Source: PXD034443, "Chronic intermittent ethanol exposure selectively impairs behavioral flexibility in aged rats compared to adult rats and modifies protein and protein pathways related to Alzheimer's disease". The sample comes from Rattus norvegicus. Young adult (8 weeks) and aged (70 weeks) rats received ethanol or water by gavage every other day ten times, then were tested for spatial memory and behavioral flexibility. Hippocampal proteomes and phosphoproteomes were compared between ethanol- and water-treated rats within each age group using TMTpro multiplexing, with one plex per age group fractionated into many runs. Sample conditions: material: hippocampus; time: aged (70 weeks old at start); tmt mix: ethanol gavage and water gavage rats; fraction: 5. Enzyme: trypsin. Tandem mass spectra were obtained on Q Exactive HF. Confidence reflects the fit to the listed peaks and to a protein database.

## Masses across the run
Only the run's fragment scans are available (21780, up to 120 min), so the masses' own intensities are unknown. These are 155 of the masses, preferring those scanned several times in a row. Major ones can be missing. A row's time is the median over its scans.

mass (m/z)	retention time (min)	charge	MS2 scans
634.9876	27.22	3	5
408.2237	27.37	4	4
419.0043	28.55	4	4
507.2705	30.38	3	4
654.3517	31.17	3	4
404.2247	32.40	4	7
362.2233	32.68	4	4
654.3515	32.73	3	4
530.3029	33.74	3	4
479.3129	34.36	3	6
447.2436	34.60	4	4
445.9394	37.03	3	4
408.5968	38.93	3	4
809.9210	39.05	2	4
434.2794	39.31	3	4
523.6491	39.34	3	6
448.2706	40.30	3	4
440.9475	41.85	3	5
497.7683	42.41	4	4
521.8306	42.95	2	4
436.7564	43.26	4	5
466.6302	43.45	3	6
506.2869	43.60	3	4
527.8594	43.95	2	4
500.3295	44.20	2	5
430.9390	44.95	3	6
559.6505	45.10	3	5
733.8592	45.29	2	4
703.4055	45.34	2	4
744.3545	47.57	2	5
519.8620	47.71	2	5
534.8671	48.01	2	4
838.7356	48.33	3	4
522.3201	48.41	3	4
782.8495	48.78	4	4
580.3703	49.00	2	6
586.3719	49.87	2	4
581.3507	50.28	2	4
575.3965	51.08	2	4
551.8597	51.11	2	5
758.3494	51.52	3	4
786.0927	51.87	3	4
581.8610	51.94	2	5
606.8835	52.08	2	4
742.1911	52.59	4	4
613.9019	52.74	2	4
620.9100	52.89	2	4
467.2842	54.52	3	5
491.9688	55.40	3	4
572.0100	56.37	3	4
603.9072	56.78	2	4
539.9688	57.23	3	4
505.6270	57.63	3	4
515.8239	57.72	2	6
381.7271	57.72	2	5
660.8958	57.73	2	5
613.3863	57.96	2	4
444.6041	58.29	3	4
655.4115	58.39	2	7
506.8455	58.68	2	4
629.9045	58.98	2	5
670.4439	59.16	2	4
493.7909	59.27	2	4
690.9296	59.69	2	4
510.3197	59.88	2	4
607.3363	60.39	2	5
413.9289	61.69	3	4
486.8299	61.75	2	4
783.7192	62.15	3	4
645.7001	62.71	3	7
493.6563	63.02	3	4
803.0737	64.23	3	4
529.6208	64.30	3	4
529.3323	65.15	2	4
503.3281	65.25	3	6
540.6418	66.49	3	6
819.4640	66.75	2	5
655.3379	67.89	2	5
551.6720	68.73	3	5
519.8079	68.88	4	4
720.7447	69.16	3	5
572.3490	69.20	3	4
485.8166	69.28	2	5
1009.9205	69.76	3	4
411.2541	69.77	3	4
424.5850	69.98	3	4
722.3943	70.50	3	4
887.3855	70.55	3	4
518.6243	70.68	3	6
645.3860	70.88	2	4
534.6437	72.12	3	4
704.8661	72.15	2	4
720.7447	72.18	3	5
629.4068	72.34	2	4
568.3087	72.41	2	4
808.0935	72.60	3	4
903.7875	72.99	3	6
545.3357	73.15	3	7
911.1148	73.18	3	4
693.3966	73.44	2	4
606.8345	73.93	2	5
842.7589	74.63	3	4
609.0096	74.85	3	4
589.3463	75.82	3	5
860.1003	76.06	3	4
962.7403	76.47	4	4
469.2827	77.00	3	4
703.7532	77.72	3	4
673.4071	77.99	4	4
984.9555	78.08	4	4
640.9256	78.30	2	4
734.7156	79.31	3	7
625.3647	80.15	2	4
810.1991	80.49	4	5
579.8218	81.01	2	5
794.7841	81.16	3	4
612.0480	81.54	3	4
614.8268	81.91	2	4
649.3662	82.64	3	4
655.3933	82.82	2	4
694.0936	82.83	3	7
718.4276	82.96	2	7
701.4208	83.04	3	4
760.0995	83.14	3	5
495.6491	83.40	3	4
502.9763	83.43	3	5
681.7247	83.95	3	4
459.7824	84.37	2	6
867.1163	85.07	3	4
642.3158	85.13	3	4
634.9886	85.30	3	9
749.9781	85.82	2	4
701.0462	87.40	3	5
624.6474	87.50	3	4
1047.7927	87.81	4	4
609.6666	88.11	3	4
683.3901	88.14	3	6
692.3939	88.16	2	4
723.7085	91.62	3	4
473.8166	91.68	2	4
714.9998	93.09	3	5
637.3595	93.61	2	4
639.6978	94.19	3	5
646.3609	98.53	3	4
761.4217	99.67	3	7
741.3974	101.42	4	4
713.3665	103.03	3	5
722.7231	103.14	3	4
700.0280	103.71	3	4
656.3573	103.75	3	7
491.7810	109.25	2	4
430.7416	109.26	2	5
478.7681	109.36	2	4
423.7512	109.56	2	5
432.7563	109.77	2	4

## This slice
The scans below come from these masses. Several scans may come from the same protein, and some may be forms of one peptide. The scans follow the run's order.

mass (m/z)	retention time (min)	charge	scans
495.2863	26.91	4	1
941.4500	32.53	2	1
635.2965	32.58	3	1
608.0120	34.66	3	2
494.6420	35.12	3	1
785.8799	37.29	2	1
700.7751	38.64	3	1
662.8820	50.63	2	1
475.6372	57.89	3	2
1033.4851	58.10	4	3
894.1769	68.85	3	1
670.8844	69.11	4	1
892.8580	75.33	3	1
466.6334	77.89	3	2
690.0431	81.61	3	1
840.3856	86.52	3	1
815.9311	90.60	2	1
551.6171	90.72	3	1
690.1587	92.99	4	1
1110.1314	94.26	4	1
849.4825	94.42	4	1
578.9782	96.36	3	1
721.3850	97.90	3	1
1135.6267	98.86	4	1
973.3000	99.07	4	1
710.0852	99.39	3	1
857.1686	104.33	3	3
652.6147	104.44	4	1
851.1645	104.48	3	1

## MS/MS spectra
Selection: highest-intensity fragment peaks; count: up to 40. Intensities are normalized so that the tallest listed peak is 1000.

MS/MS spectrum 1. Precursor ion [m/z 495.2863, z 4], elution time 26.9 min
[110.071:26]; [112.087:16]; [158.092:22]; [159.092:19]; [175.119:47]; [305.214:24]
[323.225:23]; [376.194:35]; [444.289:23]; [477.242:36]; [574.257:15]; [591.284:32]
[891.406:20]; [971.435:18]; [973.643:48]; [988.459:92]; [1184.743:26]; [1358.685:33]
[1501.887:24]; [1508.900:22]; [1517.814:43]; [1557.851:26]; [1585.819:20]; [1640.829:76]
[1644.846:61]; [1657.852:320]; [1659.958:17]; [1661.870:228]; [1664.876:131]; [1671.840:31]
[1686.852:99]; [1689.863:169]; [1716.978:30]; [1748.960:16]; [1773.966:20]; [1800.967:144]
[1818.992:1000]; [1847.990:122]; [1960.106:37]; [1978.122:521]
Ion assignments:
mz,ion
175.119,y1 +R
376.194,y4 +GGS
477.242,y5 +T
591.284,y6 +N
891.406,y9 +GGW
988.459,y10 +P
1517.814,y12 +PK(tmtpro)
1501.887,b8
1659.958,b10 +TG
1716.978,b11 +G
158.092,y1-NH3
574.257,y6-NH3
971.435,y10-NH3
973.643,b3-NH3
1184.743,b6-NH3
1978.122,p
112.087,imm(R-NH3)
159.092,imm(W)
305.214,tag ion
Best candidate: (tmtpro)-RPK(tmtpro)PGGWNTGGSR - 0.90

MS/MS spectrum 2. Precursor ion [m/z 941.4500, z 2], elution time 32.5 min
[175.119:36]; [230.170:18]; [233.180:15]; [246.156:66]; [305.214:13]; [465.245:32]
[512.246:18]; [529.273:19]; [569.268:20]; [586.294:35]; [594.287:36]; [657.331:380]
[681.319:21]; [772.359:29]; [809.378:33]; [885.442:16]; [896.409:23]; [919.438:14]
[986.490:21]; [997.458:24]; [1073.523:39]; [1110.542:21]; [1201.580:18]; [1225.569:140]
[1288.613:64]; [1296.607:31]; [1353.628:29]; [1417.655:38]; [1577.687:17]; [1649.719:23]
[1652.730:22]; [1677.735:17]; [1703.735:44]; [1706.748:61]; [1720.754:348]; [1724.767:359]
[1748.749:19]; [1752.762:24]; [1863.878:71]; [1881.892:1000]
Ion assignments:
mz,ion
175.119,y1 +R
246.156,y2 +A
529.273,y5 +PGE
586.294,y6 +G
657.331,y7 +A
772.359,y8 +D
885.442,y9 +L
986.490,y10 +T
1073.523,y11 +S
1201.580,y12 +Q
1288.613,y13 +S
1417.655,y14 +E
465.245,b1 +(tmtpro)-C(cam)
594.287,b2 +E
681.319,b3 +S
809.378,b4 +Q
896.409,b5 +S
997.458,b6 +T
1110.542,b7 +L
1225.569,b8 +D
1296.607,b9 +A
1353.628,b10 +G
512.246,y5-NH3
569.268,y6-NH3
1881.892,p
305.214,tag ion
Best candidate: (tmtpro)-C(cam)ESQSTLDAGPGEAR - 0.99

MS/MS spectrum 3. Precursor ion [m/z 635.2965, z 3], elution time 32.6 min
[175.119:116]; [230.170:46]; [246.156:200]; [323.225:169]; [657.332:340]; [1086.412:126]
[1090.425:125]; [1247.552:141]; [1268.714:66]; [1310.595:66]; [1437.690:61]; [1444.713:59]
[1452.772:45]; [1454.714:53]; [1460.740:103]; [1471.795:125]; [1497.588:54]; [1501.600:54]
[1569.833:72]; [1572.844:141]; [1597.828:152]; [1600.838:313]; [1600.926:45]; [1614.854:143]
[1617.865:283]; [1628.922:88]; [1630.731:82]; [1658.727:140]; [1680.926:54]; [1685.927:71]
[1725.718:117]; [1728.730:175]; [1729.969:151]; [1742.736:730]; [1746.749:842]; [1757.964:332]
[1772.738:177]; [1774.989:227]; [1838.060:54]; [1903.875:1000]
Ion assignments:
mz,ion
175.119,y1 +R
246.156,y2 +A
657.332,y7
1310.595,y13
1247.552,b8
1658.727,b13
1630.731,a13
1903.875,p
Best candidate: (tmtpro)-C(cam)ESQSTLDAGPGEAR and a sodium ion in place of a proton (+21.982 Da), position not fixed by the fragments - 0.40

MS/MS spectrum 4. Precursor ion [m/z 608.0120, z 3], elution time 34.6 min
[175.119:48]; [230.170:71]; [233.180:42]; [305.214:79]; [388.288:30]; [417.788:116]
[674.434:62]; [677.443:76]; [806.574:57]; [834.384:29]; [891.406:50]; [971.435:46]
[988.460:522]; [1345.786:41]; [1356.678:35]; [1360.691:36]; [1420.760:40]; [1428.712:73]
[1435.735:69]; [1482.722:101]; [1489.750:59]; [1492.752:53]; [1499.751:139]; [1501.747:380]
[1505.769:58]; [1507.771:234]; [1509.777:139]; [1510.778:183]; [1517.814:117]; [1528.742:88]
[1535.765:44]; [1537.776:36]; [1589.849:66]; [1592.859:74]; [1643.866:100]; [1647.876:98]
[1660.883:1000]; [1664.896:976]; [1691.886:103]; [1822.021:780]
Compared with scan 1, this peptide measures about 156.10 Da lighter. The peaks in common include scan 1's y1, y9 and y10. Moved by the same mass: scan 1's b8 to 1345.786 (b7 here).
Ion assignments:
mz,ion
175.119,y1 +R
834.384,y8
891.406,y9 +G
988.460,y10 +P
1420.760,y11 +K(tmtpro)
417.788,b2^2 +(tmtpro)-PK(tmtpro)
1345.786,b7
971.435,y10-NH3
806.574,a2
1822.021,p
305.214,tag ion
Best candidate: (tmtpro)-PK(tmtpro)PGGWNTGGSR - 0.90

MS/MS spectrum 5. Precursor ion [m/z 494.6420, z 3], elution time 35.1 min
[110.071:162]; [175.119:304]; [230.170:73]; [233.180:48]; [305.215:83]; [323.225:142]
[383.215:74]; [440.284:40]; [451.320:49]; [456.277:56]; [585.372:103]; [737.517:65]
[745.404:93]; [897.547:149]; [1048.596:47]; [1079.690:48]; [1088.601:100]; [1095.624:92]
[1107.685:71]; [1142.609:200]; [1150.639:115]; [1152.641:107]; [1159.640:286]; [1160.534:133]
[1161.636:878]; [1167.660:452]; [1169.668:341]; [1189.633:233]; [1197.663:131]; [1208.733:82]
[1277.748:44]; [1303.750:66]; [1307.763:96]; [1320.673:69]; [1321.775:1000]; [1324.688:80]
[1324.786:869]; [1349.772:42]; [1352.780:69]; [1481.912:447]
Ion assignments:
mz,ion
175.119,y1 +R
585.372,y5
745.404,y6 +C(cam)
737.517,b1 +(tmtpro)-K(tmtpro)
897.547,b2 +C(cam)
1107.685,b4 +PL
1208.733,b5 +T
1079.690,a4
1481.912,p
305.215,tag ion
Best candidate: (tmtpro)-K(tmtpro)C(cam)PLTVR - 0.90

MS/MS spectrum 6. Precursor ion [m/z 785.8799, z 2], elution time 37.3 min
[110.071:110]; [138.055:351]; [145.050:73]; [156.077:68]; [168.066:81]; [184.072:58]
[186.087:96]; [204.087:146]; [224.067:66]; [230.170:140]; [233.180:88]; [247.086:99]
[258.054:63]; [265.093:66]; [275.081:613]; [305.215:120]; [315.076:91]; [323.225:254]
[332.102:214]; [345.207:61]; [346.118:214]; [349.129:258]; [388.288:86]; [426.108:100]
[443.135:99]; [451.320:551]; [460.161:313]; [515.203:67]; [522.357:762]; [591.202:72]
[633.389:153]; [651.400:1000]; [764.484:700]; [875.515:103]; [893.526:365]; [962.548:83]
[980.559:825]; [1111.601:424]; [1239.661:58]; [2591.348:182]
Ion assignments:
mz,ion
451.320,y1 +K(tmtpro)
522.357,y2 +A
651.400,y3 +E
764.484,y4 +I
893.526,y5 +E
980.559,y6 +S
1111.601,y7 +M
1239.661,y8 +Q
275.081,b2 +NC(cam)
332.102,b3 +G
460.161,b4 +Q
591.202,b5 +M
633.389,y3-H2O
875.515,y5-H2O
962.548,y6-H2O
258.054,b2-NH3
315.076,b3-NH3
443.135,b4-NH3
247.086,a2
186.087,internal GQ
346.118,internal C(cam)GQ
305.215,tag ion
Best candidate: NC(cam)GQMSEIEAK(tmtpro) - 0.99

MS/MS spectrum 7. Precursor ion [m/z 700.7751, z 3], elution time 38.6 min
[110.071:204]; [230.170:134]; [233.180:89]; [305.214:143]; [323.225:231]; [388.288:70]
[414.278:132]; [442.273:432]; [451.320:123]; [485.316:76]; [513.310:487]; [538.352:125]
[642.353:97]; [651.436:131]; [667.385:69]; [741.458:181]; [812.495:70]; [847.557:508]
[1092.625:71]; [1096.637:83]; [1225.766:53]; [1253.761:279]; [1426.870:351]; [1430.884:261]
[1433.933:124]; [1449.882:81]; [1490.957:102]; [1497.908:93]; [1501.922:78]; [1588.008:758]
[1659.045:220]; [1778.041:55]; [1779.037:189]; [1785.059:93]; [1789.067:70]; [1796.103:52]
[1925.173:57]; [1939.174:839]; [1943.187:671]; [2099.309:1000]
Ion assignments:
mz,ion
451.320,y1 +K(tmtpro)
538.352,y2 +S
651.436,y3 +L
847.557,y5 +PV
1433.933,y8 +PGK(tmtpro)
1490.957,y9 +G
1588.008,y10 +P
1659.045,y11 +A
442.273,b1 +(tmtpro)-H
513.310,b2 +A
667.385,b4 +PG
1253.761,b7 +PGK(tmtpro)
1449.882,b9 +PV
414.278,a1
485.316,a2
1225.766,a7
741.458,internal PGPGK(tmtpro)
110.071,imm(H)
305.214,tag ion
Best candidate: (tmtpro)-HAPGPGK(tmtpro)PVLSK(tmtpro) - 0.99

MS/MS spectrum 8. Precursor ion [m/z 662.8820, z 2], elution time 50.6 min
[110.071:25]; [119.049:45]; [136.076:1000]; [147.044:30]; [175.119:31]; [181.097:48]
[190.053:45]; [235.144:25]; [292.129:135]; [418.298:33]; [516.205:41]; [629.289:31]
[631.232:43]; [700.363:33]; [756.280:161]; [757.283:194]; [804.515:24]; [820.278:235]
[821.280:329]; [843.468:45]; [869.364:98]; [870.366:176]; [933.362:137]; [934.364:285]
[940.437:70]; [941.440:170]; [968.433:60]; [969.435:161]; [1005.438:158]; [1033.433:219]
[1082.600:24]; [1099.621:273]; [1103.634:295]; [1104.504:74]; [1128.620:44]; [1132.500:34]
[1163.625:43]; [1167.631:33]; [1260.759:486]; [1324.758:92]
Ion assignments:
mz,ion
175.119,y1 +R
418.298,b1 +(tmtpro)-I
804.515,b5
843.468,y8-CH4SO
1324.758,p
Best candidate: (tmtpro)-ILSSVQAM(ox)R - 0.90

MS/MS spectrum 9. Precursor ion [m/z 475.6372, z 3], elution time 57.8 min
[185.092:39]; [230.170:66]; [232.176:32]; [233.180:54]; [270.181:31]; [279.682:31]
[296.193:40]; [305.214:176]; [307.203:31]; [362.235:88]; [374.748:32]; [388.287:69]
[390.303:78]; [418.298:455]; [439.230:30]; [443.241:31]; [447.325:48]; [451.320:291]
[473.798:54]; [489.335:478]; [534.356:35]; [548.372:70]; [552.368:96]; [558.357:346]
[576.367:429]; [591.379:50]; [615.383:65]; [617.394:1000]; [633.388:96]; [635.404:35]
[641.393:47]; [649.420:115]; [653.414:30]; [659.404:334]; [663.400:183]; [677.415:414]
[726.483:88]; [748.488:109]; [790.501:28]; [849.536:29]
Ion assignments:
mz,ion
451.320,y1 +K(tmtpro)
552.368,y2 +T
635.404,y3 +T(-h2o)
748.488,y4 +L
374.748,y4^2
849.536,y5 +T
418.298,b1 +(tmtpro)-L
489.335,b2 +A
576.367,b3 +S
677.415,b4 +T
790.501,b5 +L
534.356,y2-H2O
617.394,y3-H2O
558.357,b3-H2O
659.404,b4-H2O
390.303,a1
548.372,a3
649.420,a4
185.092,internal T(-h2o)T
305.214,tag ion
Best candidate: (tmtpro)-LASTLT(-h2o)TK(tmtpro) - 0.85

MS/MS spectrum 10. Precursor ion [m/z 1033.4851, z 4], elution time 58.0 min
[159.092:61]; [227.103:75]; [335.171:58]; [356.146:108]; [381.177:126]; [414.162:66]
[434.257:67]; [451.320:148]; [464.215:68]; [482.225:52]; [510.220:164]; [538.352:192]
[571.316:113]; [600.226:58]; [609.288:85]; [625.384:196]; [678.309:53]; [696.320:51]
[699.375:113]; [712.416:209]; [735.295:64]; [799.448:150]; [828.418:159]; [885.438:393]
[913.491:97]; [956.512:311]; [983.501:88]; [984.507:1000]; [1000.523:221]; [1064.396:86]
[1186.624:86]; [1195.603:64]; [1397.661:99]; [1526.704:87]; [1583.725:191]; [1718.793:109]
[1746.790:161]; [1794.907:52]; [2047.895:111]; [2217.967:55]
Ion assignments:
mz,ion
451.320,y1 +K(tmtpro)
538.352,y2 +S
625.384,y3 +S
712.416,y4 +S
799.448,y5 +S
913.491,y6 +N
1000.523,y7 +S
1186.624,y9 +SV
1794.907,y15
434.257,b1 +(tmtpro)-E
571.316,b2 +H
699.375,b3 +Q
828.418,b4 +E
885.438,b5 +G
984.507,b6 +V
1195.603,b8 +PN
1397.661,b10 +SD
1526.704,b11 +E
1583.725,b12 +G
1746.790,b13 +Y
2047.895,b15 +WD
983.501,y7-NH3
2217.967,b17-H2O
956.512,a6
1718.793,a13
227.103,internal PE
356.146,internal PEE
381.177,internal PGPE
414.162,internal PNSD
510.220,internal PGPEE
600.226,internal PNSDEG
609.288,internal PGPEEV
159.092,imm(W)
Best candidate: (tmtpro)-EHQEGVPNSDEGYWDSTTPGPEEVSVSNSSSSK(tmtpro) - 0.99

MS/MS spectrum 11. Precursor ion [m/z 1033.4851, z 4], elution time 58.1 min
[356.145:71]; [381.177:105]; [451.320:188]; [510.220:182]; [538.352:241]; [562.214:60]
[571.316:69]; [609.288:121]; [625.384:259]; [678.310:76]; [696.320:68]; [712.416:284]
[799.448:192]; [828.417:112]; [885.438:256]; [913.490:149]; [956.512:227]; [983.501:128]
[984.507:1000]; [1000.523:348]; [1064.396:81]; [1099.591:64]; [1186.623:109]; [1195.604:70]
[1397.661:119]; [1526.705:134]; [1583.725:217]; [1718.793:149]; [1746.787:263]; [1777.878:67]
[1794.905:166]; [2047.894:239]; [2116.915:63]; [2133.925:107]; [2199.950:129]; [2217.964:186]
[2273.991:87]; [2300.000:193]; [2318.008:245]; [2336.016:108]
Same precursor as scan 10 and at about the same time. Recurring here: scan 10's y2, y3, y4, y5, y6, y7, y9 and y15.
Ion assignments:
mz,ion
451.320,y1 +K(tmtpro)
538.352,y2 +S
625.384,y3 +S
712.416,y4 +S
799.448,y5 +S
913.490,y6 +N
1000.523,y7 +S
1099.591,y8 +V
1186.623,y9 +S
1794.905,y15
571.316,b2 +(tmtpro)-EH
828.417,b4 +QE
885.438,b5 +G
984.507,b6 +V
1195.604,b8 +PN
1397.661,b10 +SD
1526.705,b11 +E
1583.725,b12 +G
1746.787,b13 +Y
2047.894,b15 +WD
983.501,y7-NH3
1777.878,y15-NH3
2116.915,b16-H2O
2217.964,b17-H2O
956.512,a6
1718.793,a13
356.145,internal PEE
381.177,internal PGPE
510.220,internal PGPEE
609.288,internal PGPEEV
Best candidate: (tmtpro)-EHQEGVPNSDEGYWDSTTPGPEEVSVSNSSSSK(tmtpro) - 0.99

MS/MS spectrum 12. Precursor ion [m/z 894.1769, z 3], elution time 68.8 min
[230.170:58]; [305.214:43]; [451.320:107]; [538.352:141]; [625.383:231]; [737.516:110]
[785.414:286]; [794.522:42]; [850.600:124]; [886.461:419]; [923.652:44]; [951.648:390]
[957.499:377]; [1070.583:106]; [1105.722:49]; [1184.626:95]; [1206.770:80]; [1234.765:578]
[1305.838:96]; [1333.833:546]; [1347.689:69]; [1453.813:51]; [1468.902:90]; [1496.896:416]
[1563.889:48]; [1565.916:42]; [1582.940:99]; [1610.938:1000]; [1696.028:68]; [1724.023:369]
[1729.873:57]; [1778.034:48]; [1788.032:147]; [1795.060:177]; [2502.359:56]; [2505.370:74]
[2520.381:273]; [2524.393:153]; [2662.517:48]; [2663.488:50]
Ion assignments:
mz,ion
451.320,y1 +K(tmtpro)
538.352,y2 +S
625.383,y3 +S
785.414,y4 +C(cam)
886.461,y5 +T
957.499,y6 +A
1070.583,y7 +L
1184.626,y8 +N
1347.689,y9 +Y
1729.873,y13
737.516,b1 +(tmtpro)-K(tmtpro)
850.600,b2 +L
951.648,b3 +T
1105.722,b5 +PG
1234.765,b6 +E
1333.833,b7 +V
1496.896,b8 +Y
1610.938,b9 +N
1724.023,b10 +L
1795.060,b11 +A
1778.034,b11-NH3
923.652,a3
1206.770,a6
1305.838,a7
1468.902,a8
1582.940,a9
1696.028,a10
305.214,tag ion
Best candidate: (tmtpro)-K(tmtpro)LTPGEVYNLATC(cam)SSK(tmtpro) - 0.99

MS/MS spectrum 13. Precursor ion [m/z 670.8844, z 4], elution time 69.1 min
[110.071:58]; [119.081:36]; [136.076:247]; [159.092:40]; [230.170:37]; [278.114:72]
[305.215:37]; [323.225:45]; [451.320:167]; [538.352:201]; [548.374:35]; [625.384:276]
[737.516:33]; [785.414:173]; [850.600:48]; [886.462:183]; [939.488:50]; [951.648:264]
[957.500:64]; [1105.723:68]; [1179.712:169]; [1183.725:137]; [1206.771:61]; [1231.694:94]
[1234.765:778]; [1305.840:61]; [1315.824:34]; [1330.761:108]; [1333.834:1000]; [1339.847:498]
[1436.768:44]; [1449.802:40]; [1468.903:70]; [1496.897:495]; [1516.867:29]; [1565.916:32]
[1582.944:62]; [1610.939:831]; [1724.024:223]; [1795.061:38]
The same neutral mass as scan 12, in a different charge state and at about the same time. The peaks in common include that scan's b10, b11, y1, y2, y3, y4, y5 and y6.
Ion assignments:
mz,ion
451.320,y1 +K(tmtpro)
538.352,y2 +S
625.384,y3 +S
785.414,y4 +C(cam)
886.462,y5 +T
957.500,y6 +A
737.516,b1 +(tmtpro)-K(tmtpro)
850.600,b2 +L
951.648,b3 +T
1105.723,b5 +PG
1234.765,b6 +E
1333.834,b7 +V
1496.897,b8 +Y
1610.939,b9 +N
1724.024,b10 +L
1795.061,b11 +A
939.488,y6-H2O
1315.824,b7-H2O
1206.771,a6
1305.840,a7
1468.903,a8
1582.944,a9
278.114,internal YN
136.076,imm(Y)
305.215,tag ion
Best candidate: (tmtpro)-K(tmtpro)LTPGEVYNLATC(cam)SSK(tmtpro) - 0.99

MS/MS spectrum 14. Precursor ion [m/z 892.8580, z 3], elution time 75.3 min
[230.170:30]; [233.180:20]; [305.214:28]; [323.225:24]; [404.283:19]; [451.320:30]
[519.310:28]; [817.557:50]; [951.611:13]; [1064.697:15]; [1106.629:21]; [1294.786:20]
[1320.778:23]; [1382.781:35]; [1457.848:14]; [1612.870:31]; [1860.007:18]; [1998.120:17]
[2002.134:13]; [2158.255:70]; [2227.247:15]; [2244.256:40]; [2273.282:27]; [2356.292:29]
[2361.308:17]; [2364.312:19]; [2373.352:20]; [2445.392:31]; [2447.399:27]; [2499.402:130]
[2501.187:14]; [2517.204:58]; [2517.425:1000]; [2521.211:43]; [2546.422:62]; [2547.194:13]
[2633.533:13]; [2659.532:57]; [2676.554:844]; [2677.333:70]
Ion assignments:
mz,ion
451.320,y1 +K(tmtpro)
817.557,y4 +PLR
1106.629,y6 +C(cam)E
1382.781,y8 +YL
1612.870,y10 +TE
2158.255,y12 +K(tmtpro)I
2273.282,y13 +D
404.283,b1 +(tmtpro)-V
519.310,b2 +D
951.611,b3 +K(tmtpro)
1064.697,b4 +I
1294.786,b6 +TE
1457.848,b7 +Y
1860.007,b10 +LC(cam)E
2676.554,p
305.214,tag ion
Best candidate: (tmtpro)-VDK(tmtpro)ITEYLC(cam)EPLRK(tmtpro) - 0.90

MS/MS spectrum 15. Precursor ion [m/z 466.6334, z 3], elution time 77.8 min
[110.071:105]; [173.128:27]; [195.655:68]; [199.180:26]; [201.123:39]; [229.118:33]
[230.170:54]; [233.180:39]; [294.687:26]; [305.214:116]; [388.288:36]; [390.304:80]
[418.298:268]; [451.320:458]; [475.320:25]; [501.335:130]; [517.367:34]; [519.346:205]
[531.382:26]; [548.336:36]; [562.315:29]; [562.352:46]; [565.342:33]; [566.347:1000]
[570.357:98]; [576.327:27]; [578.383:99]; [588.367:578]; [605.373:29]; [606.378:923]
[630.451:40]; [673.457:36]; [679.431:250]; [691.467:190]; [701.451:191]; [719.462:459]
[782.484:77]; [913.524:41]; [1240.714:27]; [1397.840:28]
Ion assignments:
mz,ion
451.320,y1 +K(tmtpro)
566.347,y2 +D
679.431,y3 +L
418.298,b1 +(tmtpro)-I
519.346,b2 +T
606.378,b3 +S
719.462,b4 +L
548.336,y2-H2O
501.335,b2-H2O
588.367,b3-H2O
701.451,b4-H2O
390.304,a1
578.383,a3
691.467,a4
173.128,internal SL-CO
201.123,internal SL
229.118,internal LD
305.214,tag ion
Best candidate: (tmtpro)-ITSLLDK(tmtpro) - 0.99

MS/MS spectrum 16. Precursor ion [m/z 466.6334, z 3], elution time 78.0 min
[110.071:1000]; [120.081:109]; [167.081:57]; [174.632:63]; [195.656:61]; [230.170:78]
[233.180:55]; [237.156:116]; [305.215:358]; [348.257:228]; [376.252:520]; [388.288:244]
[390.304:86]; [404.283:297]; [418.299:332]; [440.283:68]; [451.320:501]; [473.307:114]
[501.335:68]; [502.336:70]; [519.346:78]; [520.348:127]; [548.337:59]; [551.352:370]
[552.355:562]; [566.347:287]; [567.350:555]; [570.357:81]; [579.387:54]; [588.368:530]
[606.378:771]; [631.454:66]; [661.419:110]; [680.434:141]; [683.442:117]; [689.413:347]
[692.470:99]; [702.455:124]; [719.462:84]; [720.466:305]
The same precursor as scan 15 and at about the same time. Shared peaks include scan 15's b1, b2, b3, b4, y1 and y2.
Ion assignments:
mz,ion
451.320,y1 +K(tmtpro)
566.347,y2 +D
418.299,b1 +(tmtpro)-I
519.346,b2 +T
606.378,b3 +S
719.462,b4 +L
548.337,y2-H2O
661.419,y3-H2O
501.335,b2-H2O
588.368,b3-H2O
390.304,a1
305.215,tag ion
Best candidate: (tmtpro)-ITSLLDK(tmtpro) - 0.99

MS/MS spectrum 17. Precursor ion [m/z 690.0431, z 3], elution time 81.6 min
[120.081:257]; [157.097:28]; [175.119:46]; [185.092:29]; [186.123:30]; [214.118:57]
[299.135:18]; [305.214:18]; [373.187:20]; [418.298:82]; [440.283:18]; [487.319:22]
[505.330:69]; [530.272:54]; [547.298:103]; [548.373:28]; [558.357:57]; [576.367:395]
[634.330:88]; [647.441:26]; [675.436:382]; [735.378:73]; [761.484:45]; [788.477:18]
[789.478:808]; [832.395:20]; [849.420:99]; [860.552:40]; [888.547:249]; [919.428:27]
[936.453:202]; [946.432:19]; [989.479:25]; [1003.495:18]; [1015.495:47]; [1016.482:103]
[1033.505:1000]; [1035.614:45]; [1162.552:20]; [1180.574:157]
Ion assignments:
mz,ion
175.119,y1 +R
547.298,y4 +PFQ
634.330,y5 +S
735.378,y6 +T
849.420,y7 +N
936.453,y8 +S
1033.505,y9 +P
1180.574,y10 +F
418.298,b1 +(tmtpro)-I
505.330,b2 +S
576.367,b3 +A
675.436,b4 +V
789.478,b5 +N
888.547,b6 +V
1035.614,b7 +F
530.272,y4-NH3
832.395,y7-NH3
919.428,y8-NH3
1015.495,y9-H2O
1016.482,y9-NH3
487.319,b2-H2O
558.357,b3-H2O
548.373,a3
647.441,a4
761.484,a5
860.552,a6
157.097,internal PS-CO
185.092,internal PS
186.123,internal VN-CO
214.118,internal VN
299.135,internal PSN
373.187,internal PFQ
120.081,imm(F)
305.214,tag ion
Best candidate: (tmtpro)-ISAVNVFPSNTSPFQR - 0.99

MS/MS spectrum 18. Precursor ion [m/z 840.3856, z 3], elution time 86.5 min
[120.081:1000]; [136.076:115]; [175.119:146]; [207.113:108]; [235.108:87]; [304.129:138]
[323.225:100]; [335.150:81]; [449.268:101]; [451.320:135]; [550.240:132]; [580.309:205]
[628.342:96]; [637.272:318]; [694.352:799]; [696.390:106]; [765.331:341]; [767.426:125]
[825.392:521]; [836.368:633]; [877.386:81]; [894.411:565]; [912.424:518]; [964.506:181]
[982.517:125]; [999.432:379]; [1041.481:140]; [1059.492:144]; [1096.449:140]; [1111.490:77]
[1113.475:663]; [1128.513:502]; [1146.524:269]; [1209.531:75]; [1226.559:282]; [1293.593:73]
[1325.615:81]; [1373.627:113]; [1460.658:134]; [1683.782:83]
Ion assignments:
mz,ion
175.119,y1 +R
335.150,y2 +C(cam)
550.240,y4 +SQ
637.272,y5 +S
765.331,y6 +Q
836.368,y7 +A
999.432,y8 +Y
1113.475,y9 +N
1226.559,y10 +L
1373.627,y11 +F
1460.658,y12 +S
449.268,b2 +(tmtpro)-SG
580.309,b3 +M
694.352,b4 +N
825.392,b5 +M
912.424,b6 +S
1059.492,b7 +F
1146.524,b8 +S
1293.593,b9 +F
1683.782,b12 +LNY
1096.449,y9-NH3
1209.531,y10-NH3
894.411,b6-H2O
1041.481,b7-H2O
1128.513,b8-H2O
207.113,internal SF-CO
235.108,internal SF
120.081,imm(F)
136.076,imm(Y)
Best candidate: (tmtpro)-SGMNMSFSFLNYAQSSQC(cam)R - 0.99

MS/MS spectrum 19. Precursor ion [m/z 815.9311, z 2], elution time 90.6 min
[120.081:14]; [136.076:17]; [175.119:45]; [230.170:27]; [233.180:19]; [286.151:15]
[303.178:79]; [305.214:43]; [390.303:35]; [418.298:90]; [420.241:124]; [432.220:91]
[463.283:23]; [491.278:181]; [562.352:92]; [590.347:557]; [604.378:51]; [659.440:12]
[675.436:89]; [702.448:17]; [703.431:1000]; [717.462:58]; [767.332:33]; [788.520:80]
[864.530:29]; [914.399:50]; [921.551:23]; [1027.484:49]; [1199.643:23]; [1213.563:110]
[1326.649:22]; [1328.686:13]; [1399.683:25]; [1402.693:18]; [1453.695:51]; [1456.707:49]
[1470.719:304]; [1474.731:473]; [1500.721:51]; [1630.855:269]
Ion assignments:
mz,ion
175.119,y1 +R
303.178,y2 +Q
432.220,y3 +E
767.332,y6 +GYD
914.399,y7 +F
1027.484,y8 +L
1213.563,y9 +W
418.298,b1 +(tmtpro)-L
604.378,b2 +W
717.462,b3 +L
864.530,b4 +F
921.551,b5 +G
1199.643,b7 +YD
1328.686,b8 +E
286.151,y2-NH3
390.303,a1
1630.855,p
120.081,imm(F)
136.076,imm(Y)
305.214,tag ion
Best candidate: (tmtpro)-LWLFGYDEQR - 0.99

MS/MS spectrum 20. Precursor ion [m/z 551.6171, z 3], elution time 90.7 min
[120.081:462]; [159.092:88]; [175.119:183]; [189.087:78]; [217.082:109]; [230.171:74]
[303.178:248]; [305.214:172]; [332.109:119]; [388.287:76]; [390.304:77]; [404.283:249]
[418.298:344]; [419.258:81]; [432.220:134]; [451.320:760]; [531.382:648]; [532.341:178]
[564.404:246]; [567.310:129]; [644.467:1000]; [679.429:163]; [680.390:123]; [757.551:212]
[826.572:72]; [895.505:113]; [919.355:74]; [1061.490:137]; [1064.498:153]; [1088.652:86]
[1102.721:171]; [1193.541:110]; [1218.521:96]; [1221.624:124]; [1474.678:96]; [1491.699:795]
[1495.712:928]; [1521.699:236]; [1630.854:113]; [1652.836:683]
Ion assignments:
mz,ion
175.119,y1 +R
303.178,y2 +Q
432.220,y3 +E
418.298,b1 +(tmtpro)-L
1221.624,b7
919.355,y7-NH3
1218.521,y9-NH3
390.304,a1
1652.836,p
120.081,imm(F)
159.092,imm(W)
305.214,tag ion
Best candidate: (tmtpro)-LWLFGYDEQR, carrying a sodium ion in place of a proton (+21.982 Da) at an undetermined site - 0.40

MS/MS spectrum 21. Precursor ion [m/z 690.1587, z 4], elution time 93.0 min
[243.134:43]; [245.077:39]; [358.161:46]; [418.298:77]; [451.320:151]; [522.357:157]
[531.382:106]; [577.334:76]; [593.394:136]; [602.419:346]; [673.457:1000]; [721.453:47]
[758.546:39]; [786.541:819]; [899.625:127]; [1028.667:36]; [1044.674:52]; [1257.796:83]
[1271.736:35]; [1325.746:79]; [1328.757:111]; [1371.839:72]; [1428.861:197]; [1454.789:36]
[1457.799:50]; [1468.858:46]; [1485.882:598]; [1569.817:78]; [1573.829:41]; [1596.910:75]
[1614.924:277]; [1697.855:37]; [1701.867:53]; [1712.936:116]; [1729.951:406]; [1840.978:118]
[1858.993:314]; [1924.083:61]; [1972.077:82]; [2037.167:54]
Ion assignments:
mz,ion
451.320,y1 +K(tmtpro)
522.357,y2 +A
593.394,y3 +A
721.453,y4 +Q
1044.674,y7 +PLL
1257.796,y9 +GR
1371.839,y10 +N
1428.861,y11 +G
1485.882,y12 +G
1614.924,y13 +E
1729.951,y14 +D
1858.993,y15 +E
1972.077,y16 +L
418.298,b1 +(tmtpro)-L
531.382,b2 +L
602.419,b3 +A
673.457,b4 +A
786.541,b5 +L
899.625,b6 +L
1028.667,b7 +E
1924.083,b16
2037.167,b17 +L
1468.858,y12-NH3
1596.910,y13-H2O
1712.936,y14-NH3
1840.978,y15-H2O
758.546,a5
243.134,internal LE
245.077,internal ED
358.161,internal LED
Best candidate: (tmtpro)-LLAALLEDEGGNGRPLLQAAK(tmtpro) - 0.99

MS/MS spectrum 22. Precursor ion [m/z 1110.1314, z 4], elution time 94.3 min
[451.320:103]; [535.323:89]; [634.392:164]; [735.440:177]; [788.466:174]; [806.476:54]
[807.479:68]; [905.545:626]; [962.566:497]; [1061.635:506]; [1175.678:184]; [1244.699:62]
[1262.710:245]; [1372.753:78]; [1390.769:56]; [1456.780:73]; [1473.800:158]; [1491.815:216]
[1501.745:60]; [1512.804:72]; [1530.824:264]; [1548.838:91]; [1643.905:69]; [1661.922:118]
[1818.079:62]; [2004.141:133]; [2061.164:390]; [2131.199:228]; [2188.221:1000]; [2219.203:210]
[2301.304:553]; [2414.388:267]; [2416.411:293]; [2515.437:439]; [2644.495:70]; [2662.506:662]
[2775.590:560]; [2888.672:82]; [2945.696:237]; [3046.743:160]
Ion assignments:
mz,ion
451.320,y1 +K(tmtpro)
1818.079,y7
2004.141,y9 +GE
2061.164,y10 +G
535.323,b2 +(tmtpro)-MV
634.392,b3 +V
735.440,b4 +T
806.476,b5 +A
905.545,b6 +V
962.566,b7 +G
1061.635,b8 +V
1175.678,b9 +N
1262.710,b10 +S
1390.769,b11 +Q
1491.815,b12 +T
1548.838,b13 +G
1661.922,b14 +I
788.466,b5-H2O
1244.699,b10-H2O
1372.753,b11-H2O
1473.800,b12-H2O
1530.824,b13-H2O
1643.905,b14-H2O
Best candidate: (tmtpro)-MVVTAVGVNSQTGIIFTLLGAGGEEEEK(tmtpro)K(tmtpro)DK(tmtpro) - 0.99

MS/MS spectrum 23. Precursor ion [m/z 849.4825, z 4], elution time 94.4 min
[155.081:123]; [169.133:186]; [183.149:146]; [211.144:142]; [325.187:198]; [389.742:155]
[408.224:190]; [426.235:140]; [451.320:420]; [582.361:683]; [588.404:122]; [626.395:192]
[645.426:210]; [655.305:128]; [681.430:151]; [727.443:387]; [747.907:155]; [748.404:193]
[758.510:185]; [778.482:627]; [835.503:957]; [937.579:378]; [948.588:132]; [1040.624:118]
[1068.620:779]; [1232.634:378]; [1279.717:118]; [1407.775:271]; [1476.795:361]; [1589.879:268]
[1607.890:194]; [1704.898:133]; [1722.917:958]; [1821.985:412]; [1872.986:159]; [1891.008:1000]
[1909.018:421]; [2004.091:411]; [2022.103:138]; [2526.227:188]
Ion assignments:
mz,ion
451.320,y1 +K(tmtpro)
582.361,y2 +M
681.430,y3 +V
778.482,y4 +P
389.742,y4^2
835.503,y5 +G
948.588,y6 +L
626.395,b3 +(tmtpro)-AIH
727.443,b4 +T
937.579,b6 +PL
1068.620,b7 +M
1279.717,b9 +PN
1407.775,b10 +Q
747.907,b11^2 +S
1607.890,b12 +I
1722.917,b13 +D
1821.985,b14 +V
1909.018,b15 +S
2022.103,b16 +L
1476.795,b11-H2O
1589.879,b12-H2O
1704.898,b13-H2O
1891.008,b15-H2O
2004.091,b16-H2O
1040.624,a7
155.081,internal GP
183.149,internal PL-CO
211.144,internal PL
325.187,internal PLN
426.235,internal PLNT
655.305,internal PNQSID
748.404,b11^2+i
Best candidate: (tmtpro)-AIHTPLMPNQSIDVSLPLNTLGPVMK(tmtpro) - 0.99

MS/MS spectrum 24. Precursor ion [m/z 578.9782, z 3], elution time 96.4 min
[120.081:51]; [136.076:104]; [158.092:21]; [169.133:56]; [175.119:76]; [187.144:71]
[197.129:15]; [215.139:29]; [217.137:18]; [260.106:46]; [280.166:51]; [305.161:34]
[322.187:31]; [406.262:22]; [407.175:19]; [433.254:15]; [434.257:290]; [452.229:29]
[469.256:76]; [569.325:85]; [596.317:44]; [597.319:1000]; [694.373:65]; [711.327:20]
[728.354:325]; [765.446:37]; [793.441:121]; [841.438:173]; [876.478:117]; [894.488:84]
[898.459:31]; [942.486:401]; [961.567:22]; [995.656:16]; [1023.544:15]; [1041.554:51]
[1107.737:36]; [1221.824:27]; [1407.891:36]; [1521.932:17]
Ion assignments:
mz,ion
175.119,y1 +R
322.187,y2 +F
469.256,y3 +F
728.354,y5 +MQ
841.438,y6 +L
942.486,y7 +T
1041.554,y8 +V
434.257,b1 +(tmtpro)-E
597.319,b2 +Y
694.373,b3 +P
793.441,b4 +V
894.488,b5 +T
158.092,y1-NH3
305.161,y2-NH3
452.229,y3-NH3
711.327,y5-NH3
1023.544,y8-H2O
876.478,b5-H2O
406.262,a1
569.325,a2
765.446,a4
169.133,internal PV-CO
187.144,internal TL-CO
197.129,internal PV
215.139,internal TL
260.106,internal MQ
407.175,internal MQF
120.081,imm(F)
136.076,imm(Y)
Best candidate: (tmtpro)-EYPVTLMQFFR - 0.98

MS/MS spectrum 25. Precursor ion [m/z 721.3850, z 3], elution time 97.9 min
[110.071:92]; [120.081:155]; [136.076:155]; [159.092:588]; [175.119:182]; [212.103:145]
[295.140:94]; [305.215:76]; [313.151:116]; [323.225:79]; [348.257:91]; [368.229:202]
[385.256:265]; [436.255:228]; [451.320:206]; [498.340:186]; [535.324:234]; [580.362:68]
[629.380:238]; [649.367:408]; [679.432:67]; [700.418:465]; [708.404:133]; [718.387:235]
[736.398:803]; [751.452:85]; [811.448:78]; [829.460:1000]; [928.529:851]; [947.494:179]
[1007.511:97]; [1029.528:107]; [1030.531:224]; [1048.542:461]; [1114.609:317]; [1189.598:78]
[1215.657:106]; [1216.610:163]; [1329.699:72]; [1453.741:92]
Ion assignments:
mz,ion
175.119,y1 +R
385.256,y3 +PL
498.340,y4 +L
629.380,y5 +M
700.418,y6 +A
829.460,y7 +E
928.529,y8 +V
1114.609,y9 +W
1215.657,y10 +T
1329.699,y11 +N
436.255,b1 +(tmtpro)-M
535.324,b2 +V
649.367,b3 +N
736.398,b4 +S
947.494,b6 +PN
1048.542,b7 +T
368.229,y3-NH3
811.448,y7-H2O
718.387,b4-H2O
1030.531,b7-H2O
1216.610,b8-H2O
708.404,a4
212.103,internal PN
295.140,internal PNT-H2O
313.151,internal PNT
159.092,imm(W)
305.215,tag ion
Best candidate: (tmtpro)-MVNSPNTWVEAMLPLR - 0.99

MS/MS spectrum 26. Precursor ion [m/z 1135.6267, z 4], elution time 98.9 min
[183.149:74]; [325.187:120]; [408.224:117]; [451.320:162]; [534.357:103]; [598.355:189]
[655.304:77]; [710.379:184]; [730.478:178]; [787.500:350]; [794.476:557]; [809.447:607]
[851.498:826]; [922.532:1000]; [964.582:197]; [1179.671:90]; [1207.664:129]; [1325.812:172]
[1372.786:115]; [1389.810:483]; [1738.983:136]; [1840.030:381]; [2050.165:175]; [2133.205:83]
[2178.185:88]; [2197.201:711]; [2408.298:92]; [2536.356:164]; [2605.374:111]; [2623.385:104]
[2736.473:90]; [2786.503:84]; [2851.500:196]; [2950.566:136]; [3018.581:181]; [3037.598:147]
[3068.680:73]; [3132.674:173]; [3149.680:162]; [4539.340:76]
Ion assignments:
mz,ion
451.320,y1 +K(tmtpro)
598.355,y2 +M(ox)
794.476,y4 +PV
851.498,y5 +G
964.582,y6 +L
1179.671,y8 +NT
1389.810,y10 +PL
710.379,b4
809.447,b5 +V
922.532,b6 +I
1207.664,b9 +PST
1738.983,b14
1840.030,b15 +T
2050.165,b17 +PL
2197.201,b18 +M(ox)
2408.298,b20 +PN
2536.356,b21 +Q
2623.385,b22 +S
2736.473,b23 +I
2851.500,b24 +D
2950.566,b25 +V
3037.598,b26 +S
534.357,y2-CH4SO
730.478,y4-CH4SO
787.500,y5-CH4SO
1325.812,y10-CH4SO
1372.786,y10-NH3
2133.205,b18-CH4SO
2605.374,b22-H2O
3132.674,b27-H2O
325.187,internal PLN
655.304,internal PNQSID
Best candidate: (tmtpro)-NSFGVIPSTPLAIHTPLM(ox)PNQSIDVSLPLNTLGPVM(ox)K(tmtpro) - 0.99

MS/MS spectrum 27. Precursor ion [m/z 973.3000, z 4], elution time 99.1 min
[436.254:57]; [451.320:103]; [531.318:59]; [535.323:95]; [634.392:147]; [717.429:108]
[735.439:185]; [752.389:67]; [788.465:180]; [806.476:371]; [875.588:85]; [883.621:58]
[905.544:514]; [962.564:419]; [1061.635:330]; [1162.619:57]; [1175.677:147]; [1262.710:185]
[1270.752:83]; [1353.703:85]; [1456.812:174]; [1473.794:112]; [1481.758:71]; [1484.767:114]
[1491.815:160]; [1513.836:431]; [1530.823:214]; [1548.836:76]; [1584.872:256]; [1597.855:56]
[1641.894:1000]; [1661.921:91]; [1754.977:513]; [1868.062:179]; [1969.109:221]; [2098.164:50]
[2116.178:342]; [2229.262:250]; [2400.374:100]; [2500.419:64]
Relative to scan 22, this peptide measures about 547.33 Da lighter. The peaks in common include scan 22's b7, b8, b9, b10, b12, b13, b14 and y1. Moved by the same mass: scan 22's y7 to 1270.752 (y5 here), y9 to 1456.812 (y7 here), y10 to 1513.836 (y8 here).
Ion assignments:
mz,ion
451.320,y1 +K(tmtpro)
883.621,y2 +K(tmtpro)
1270.752,y5 +EEE
1456.812,y7 +GE
1513.836,y8 +G
1584.872,y9 +A
1641.894,y10 +G
1754.977,y11 +L
1868.062,y12 +L
1969.109,y13 +T
2116.178,y14 +F
2229.262,y15 +I
2500.419,y18 +TGI
436.254,b1 +(tmtpro)-M
535.323,b2 +V
634.392,b3 +V
735.439,b4 +T
806.476,b5 +A
905.544,b6 +V
962.564,b7 +G
1061.635,b8 +V
1175.677,b9 +N
1262.710,b10 +S
1491.815,b12 +QT
1548.836,b13 +G
1661.921,b14 +I
2098.164,y14-H2O
717.429,b4-H2O
788.465,b5-H2O
1473.794,b12-H2O
1530.823,b13-H2O
Best candidate: (tmtpro)-MVVTAVGVNSQTGIIFTLLGAGGEEEEK(tmtpro)K(tmtpro) - 0.99

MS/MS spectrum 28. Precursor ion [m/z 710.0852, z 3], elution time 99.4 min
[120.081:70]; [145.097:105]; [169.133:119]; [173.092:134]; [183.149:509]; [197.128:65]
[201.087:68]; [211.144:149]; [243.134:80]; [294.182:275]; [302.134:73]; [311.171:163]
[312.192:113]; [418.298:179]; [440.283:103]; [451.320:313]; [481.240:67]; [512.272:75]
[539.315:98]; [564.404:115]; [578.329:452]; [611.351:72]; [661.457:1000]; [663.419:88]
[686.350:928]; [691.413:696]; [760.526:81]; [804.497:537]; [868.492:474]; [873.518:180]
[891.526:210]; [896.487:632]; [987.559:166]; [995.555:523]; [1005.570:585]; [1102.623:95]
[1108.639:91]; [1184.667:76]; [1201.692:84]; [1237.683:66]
Ion assignments:
mz,ion
451.320,y1 +K(tmtpro)
564.404,y2 +L
661.457,y3 +P
760.526,y4 +V
539.315,b2 +(tmtpro)-SF
686.350,b3 +M(ox)
896.487,b5 +PI
995.555,b6 +V
1108.639,b7 +L
1237.683,b8 +E
868.492,a5
120.081,imm(F)
Best candidate: (tmtpro)-SFM(ox)PIVLEMVPLK(tmtpro) - 0.99

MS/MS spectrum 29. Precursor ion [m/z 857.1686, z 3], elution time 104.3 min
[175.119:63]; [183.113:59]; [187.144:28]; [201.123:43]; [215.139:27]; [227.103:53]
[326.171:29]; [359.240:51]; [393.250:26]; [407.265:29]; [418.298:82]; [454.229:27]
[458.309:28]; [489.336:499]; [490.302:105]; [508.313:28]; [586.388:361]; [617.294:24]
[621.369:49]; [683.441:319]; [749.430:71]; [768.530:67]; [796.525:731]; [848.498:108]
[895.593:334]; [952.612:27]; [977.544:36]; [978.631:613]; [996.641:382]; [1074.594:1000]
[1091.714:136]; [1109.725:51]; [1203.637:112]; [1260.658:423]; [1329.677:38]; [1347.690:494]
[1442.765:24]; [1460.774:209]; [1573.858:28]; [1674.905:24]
Ion assignments:
mz,ion
175.119,y1 +R
359.240,y3 +AL
458.309,y4 +V
621.369,y5 +Y
749.430,y6 +Q
848.498,y7 +V
977.544,y8 +E
1074.594,y9 +P
1203.637,y10 +E
1260.658,y11 +G
1347.690,y12 +S
1460.774,y13 +L
1573.858,y14 +L
1674.905,y15 +T
418.298,b1 +(tmtpro)-L
489.336,b2 +A
586.388,b3 +P
683.441,b4 +P
796.525,b5 +L
895.593,b6 +V
996.641,b7 +T
1109.725,b8 +L
1329.677,y12-H2O
1442.765,y13-H2O
978.631,b7-H2O
1091.714,b8-H2O
768.530,a5
183.113,internal VT-H2O
187.144,internal TL-CO
201.123,internal VT
215.139,internal TL
227.103,internal EP
326.171,internal PEV
407.265,internal PPLV
454.229,internal PEVQ
508.313,internal PPLVT
617.294,internal PEVQY
Best candidate: (tmtpro)-LAPPLVTLLSGEPEVQYVALR - 0.99

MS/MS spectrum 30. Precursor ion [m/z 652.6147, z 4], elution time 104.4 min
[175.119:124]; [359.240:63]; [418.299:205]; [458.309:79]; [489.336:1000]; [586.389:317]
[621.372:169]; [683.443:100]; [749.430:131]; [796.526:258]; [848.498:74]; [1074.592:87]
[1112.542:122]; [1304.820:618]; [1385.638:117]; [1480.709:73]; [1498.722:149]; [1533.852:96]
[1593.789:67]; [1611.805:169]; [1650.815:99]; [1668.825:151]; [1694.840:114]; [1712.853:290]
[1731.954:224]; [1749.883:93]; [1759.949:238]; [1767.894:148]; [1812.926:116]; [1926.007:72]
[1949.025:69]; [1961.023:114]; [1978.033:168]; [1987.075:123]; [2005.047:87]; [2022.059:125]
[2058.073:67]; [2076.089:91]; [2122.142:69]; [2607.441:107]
Relative to scan 29, the neutral mass is about 37.95 Da heavier. Recurring here: that scan's b5, y1, y3, y4, y5, y6, y7 and y9. Shifted by that mass: that scan's y12 to 1385.638, y13 to 1498.722, y14 to 1611.805, y15 to 1712.853.
Ion assignments:
mz,ion
175.119,y1 +R
359.240,y3 +AL
458.309,y4 +V
621.372,y5 +Y
749.430,y6 +Q
848.498,y7 +V
1074.592,y9 +PE
1385.638,y12 +SGE(ca)
1498.722,y13 +L
1611.805,y14 +L
1712.853,y15 +T
2022.059,y18 +PLV
418.299,b1 +(tmtpro)-L
489.336,b2 +A
586.389,b3 +P
683.443,b4 +P
796.526,b5 +L
1533.852,b12
1759.949,b14 +PE
1987.075,b16 +VQ
1480.709,y13-H2O
1593.789,y14-H2O
1694.840,y15-H2O
2005.047,y18-NH3
1731.954,a14
2607.441,p
Best candidate: (tmtpro)-LAPPLVTLLSGEPEVQYVALR with a calcium ion in place of two protons (+37.947 Da) (unlocalised) - 0.90

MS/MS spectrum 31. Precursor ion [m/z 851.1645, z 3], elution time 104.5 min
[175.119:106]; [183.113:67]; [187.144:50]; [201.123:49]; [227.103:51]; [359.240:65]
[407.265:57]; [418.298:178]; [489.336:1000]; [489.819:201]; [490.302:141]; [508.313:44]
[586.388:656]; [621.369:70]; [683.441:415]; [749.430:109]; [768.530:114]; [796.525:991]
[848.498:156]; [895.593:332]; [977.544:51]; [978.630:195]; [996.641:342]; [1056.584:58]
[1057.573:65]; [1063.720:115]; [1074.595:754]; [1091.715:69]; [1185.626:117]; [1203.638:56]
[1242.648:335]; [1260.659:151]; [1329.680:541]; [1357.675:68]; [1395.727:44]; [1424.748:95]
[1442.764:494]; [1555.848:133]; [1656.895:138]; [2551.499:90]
Against scan 29, the neutral mass is about 18.01 Da lighter. Recurring here: that scan's y3, y5, y6, y7, y8, y9, y10 and y11. Moved by the same mass: scan 29's y12 to 1329.680, y13 to 1442.764, y14 to 1555.848, y15 to 1656.895.
Ion assignments:
mz,ion
175.119,y1 +R
359.240,y3 +AL
621.369,y5 +YV
749.430,y6 +Q
848.498,y7 +V
977.544,y8 +E
1074.595,y9 +P
1203.638,y10 +E
1260.659,y11 +G
1329.680,y12 +S(-h2o)
1442.764,y13 +L
1555.848,y14 +L
1656.895,y15 +T
418.298,b1 +(tmtpro)-L
489.336,b2 +A
586.388,b3 +P
683.441,b4 +P
796.525,b5 +L
895.593,b6 +V
996.641,b7 +T
1056.584,y9-H2O
1057.573,y9-NH3
1185.626,y10-H2O
1242.648,y11-H2O
1424.748,y13-H2O
978.630,b7-H2O
1091.715,b8-H2O
768.530,a5
183.113,internal LS(-h2o)
201.123,internal VT
227.103,internal EP
407.265,internal PPLV
508.313,internal PPLVT
Best candidate: (tmtpro)-LAPPLVTLLS(-h2o)GEPEVQYVALR - 0.85

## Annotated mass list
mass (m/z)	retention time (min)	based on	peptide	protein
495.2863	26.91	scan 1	(tmtpro)-RPK(tmtpro)PGGWNTGGSR	Prnp
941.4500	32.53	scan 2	(tmtpro)-C(cam)ESQSTLDAGPGEAR	Nptx1
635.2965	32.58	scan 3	(tmtpro)-C(cam)ESQSTLDAGPGEAR, carrying a sodium ion in place of a proton (+21.982 Da) at an undetermined site (only a guess)	Nptx1, if the peptide is right
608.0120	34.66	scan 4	(tmtpro)-PK(tmtpro)PGGWNTGGSR	Prnp
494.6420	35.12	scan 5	(tmtpro)-K(tmtpro)C(cam)PLTVR	Epha4
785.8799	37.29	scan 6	NC(cam)GQMSEIEAK(tmtpro)	Tln1
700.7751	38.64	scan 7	(tmtpro)-HAPGPGK(tmtpro)PVLSK(tmtpro)	Amer2
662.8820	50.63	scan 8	(tmtpro)-ILSSVQAM(ox)R	Epha4
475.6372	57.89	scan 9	(tmtpro)-LASTLT(-h2o)TK(tmtpro)	Uqcrc2
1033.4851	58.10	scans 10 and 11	(tmtpro)-EHQEGVPNSDEGYWDSTTPGPEEVSVSNSSSSK(tmtpro)	Amer2
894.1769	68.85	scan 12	(tmtpro)-K(tmtpro)LTPGEVYNLATC(cam)SSK(tmtpro)	Nptx1
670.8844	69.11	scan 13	(tmtpro)-K(tmtpro)LTPGEVYNLATC(cam)SSK(tmtpro)	Nptx1
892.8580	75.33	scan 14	(tmtpro)-VDK(tmtpro)ITEYLC(cam)EPLRK(tmtpro)	Ap2b1 (or a close relative)
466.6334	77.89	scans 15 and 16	(tmtpro)-ITSLLDK(tmtpro)	Kalrn
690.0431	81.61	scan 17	(tmtpro)-ISAVNVFPSNTSPFQR	Wdfy3
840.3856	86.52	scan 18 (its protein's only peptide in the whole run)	(tmtpro)-SGMNMSFSFLNYAQSSQC(cam)R	Memo1 (rests on one peptide)
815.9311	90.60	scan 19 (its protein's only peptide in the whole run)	(tmtpro)-LWLFGYDEQR	Atg3 (rests on one peptide)
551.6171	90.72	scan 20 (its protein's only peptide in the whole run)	(tmtpro)-LWLFGYDEQR and a sodium ion in place of a proton (+21.982 Da), position not fixed by the fragments (only a guess)	Atg3, if the peptide is right (rests on one peptide)
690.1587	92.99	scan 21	(tmtpro)-LLAALLEDEGGNGRPLLQAAK(tmtpro)	Tln1
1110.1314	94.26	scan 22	(tmtpro)-MVVTAVGVNSQTGIIFTLLGAGGEEEEK(tmtpro)K(tmtpro)DK(tmtpro)	Atp2b2 (or a close relative)
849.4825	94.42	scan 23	(tmtpro)-AIHTPLMPNQSIDVSLPLNTLGPVMK(tmtpro)	Ap2b1
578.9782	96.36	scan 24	(tmtpro)-EYPVTLMQFFR	Wdfy3
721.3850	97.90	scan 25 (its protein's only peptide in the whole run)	(tmtpro)-MVNSPNTWVEAMLPLR	Sytl2 (rests on one peptide)
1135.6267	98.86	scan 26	(tmtpro)-NSFGVIPSTPLAIHTPLM(ox)PNQSIDVSLPLNTLGPVM(ox)K(tmtpro)	Ap2b1
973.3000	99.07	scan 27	(tmtpro)-MVVTAVGVNSQTGIIFTLLGAGGEEEEK(tmtpro)K(tmtpro)	Atp2b2 (or a close relative)
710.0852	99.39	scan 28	(tmtpro)-SFM(ox)PIVLEMVPLK(tmtpro)	Mt-co2
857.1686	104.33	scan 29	(tmtpro)-LAPPLVTLLSGEPEVQYVALR	Ap2b1
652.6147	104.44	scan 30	(tmtpro)-LAPPLVTLLSGEPEVQYVALR and a calcium ion in place of two protons (+37.947 Da), position not fixed by the fragments	Ap2b1
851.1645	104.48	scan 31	(tmtpro)-LAPPLVTLLS(-h2o)GEPEVQYVALR	Ap2b1

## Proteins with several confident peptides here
- Scans 1 and 4: 2 peptides of Major prion protein (Prnp, P13852). These scans cover residues 25-37 of its 254 residues.
- Scans 2, 12 and 13: 2 peptides of Neuronal pentraxin-1 (Nptx1, P47971). These scans cover residues 89-103 and 385-400 of its 432 residues. Scan 3 may belong here too.
- Scans 5 and 8: 2 peptides of receptor protein-tyrosine kinase (Epha4, D3ZZK3). These scans cover residues 203-209 and 965-973 of its 986 residues.
- Scans 6 and 21: 2 peptides of Talin 1 (Tln1, G3V852). These scans cover residues 285-295 and 642-662 of its 2590 residues.
- Scans 7, 10 and 11: 2 peptides of APC membrane recruitment protein 2 (Amer2, A0A0G2JWK6). These scans cover residues 342-353 and 455-487 of its 614 residues.
- Scans 14, 23, 26, 29, 30 and 31: 4 peptides of AP-2 complex subunit beta (Ap2b1, P62944). These scans cover residues 115-128, 284-304 and 760-796 of its 937 residues. 1 of the peptides could also come from a close relative.
- Scans 17 and 24: 2 peptides of WD repeat and FYVE domain-containing protein 3 (Wdfy3, A0A8I6A7K7). These scans cover residues 731-746 and 1866-1876 of its 3525 residues.
- Scans 22 and 27: 2 peptides of Plasma membrane calcium-transporting ATPase 2 (Atp2b2, P11506). These scans cover residues 271-301 of its 1243 residues. Each could also come from a close relative.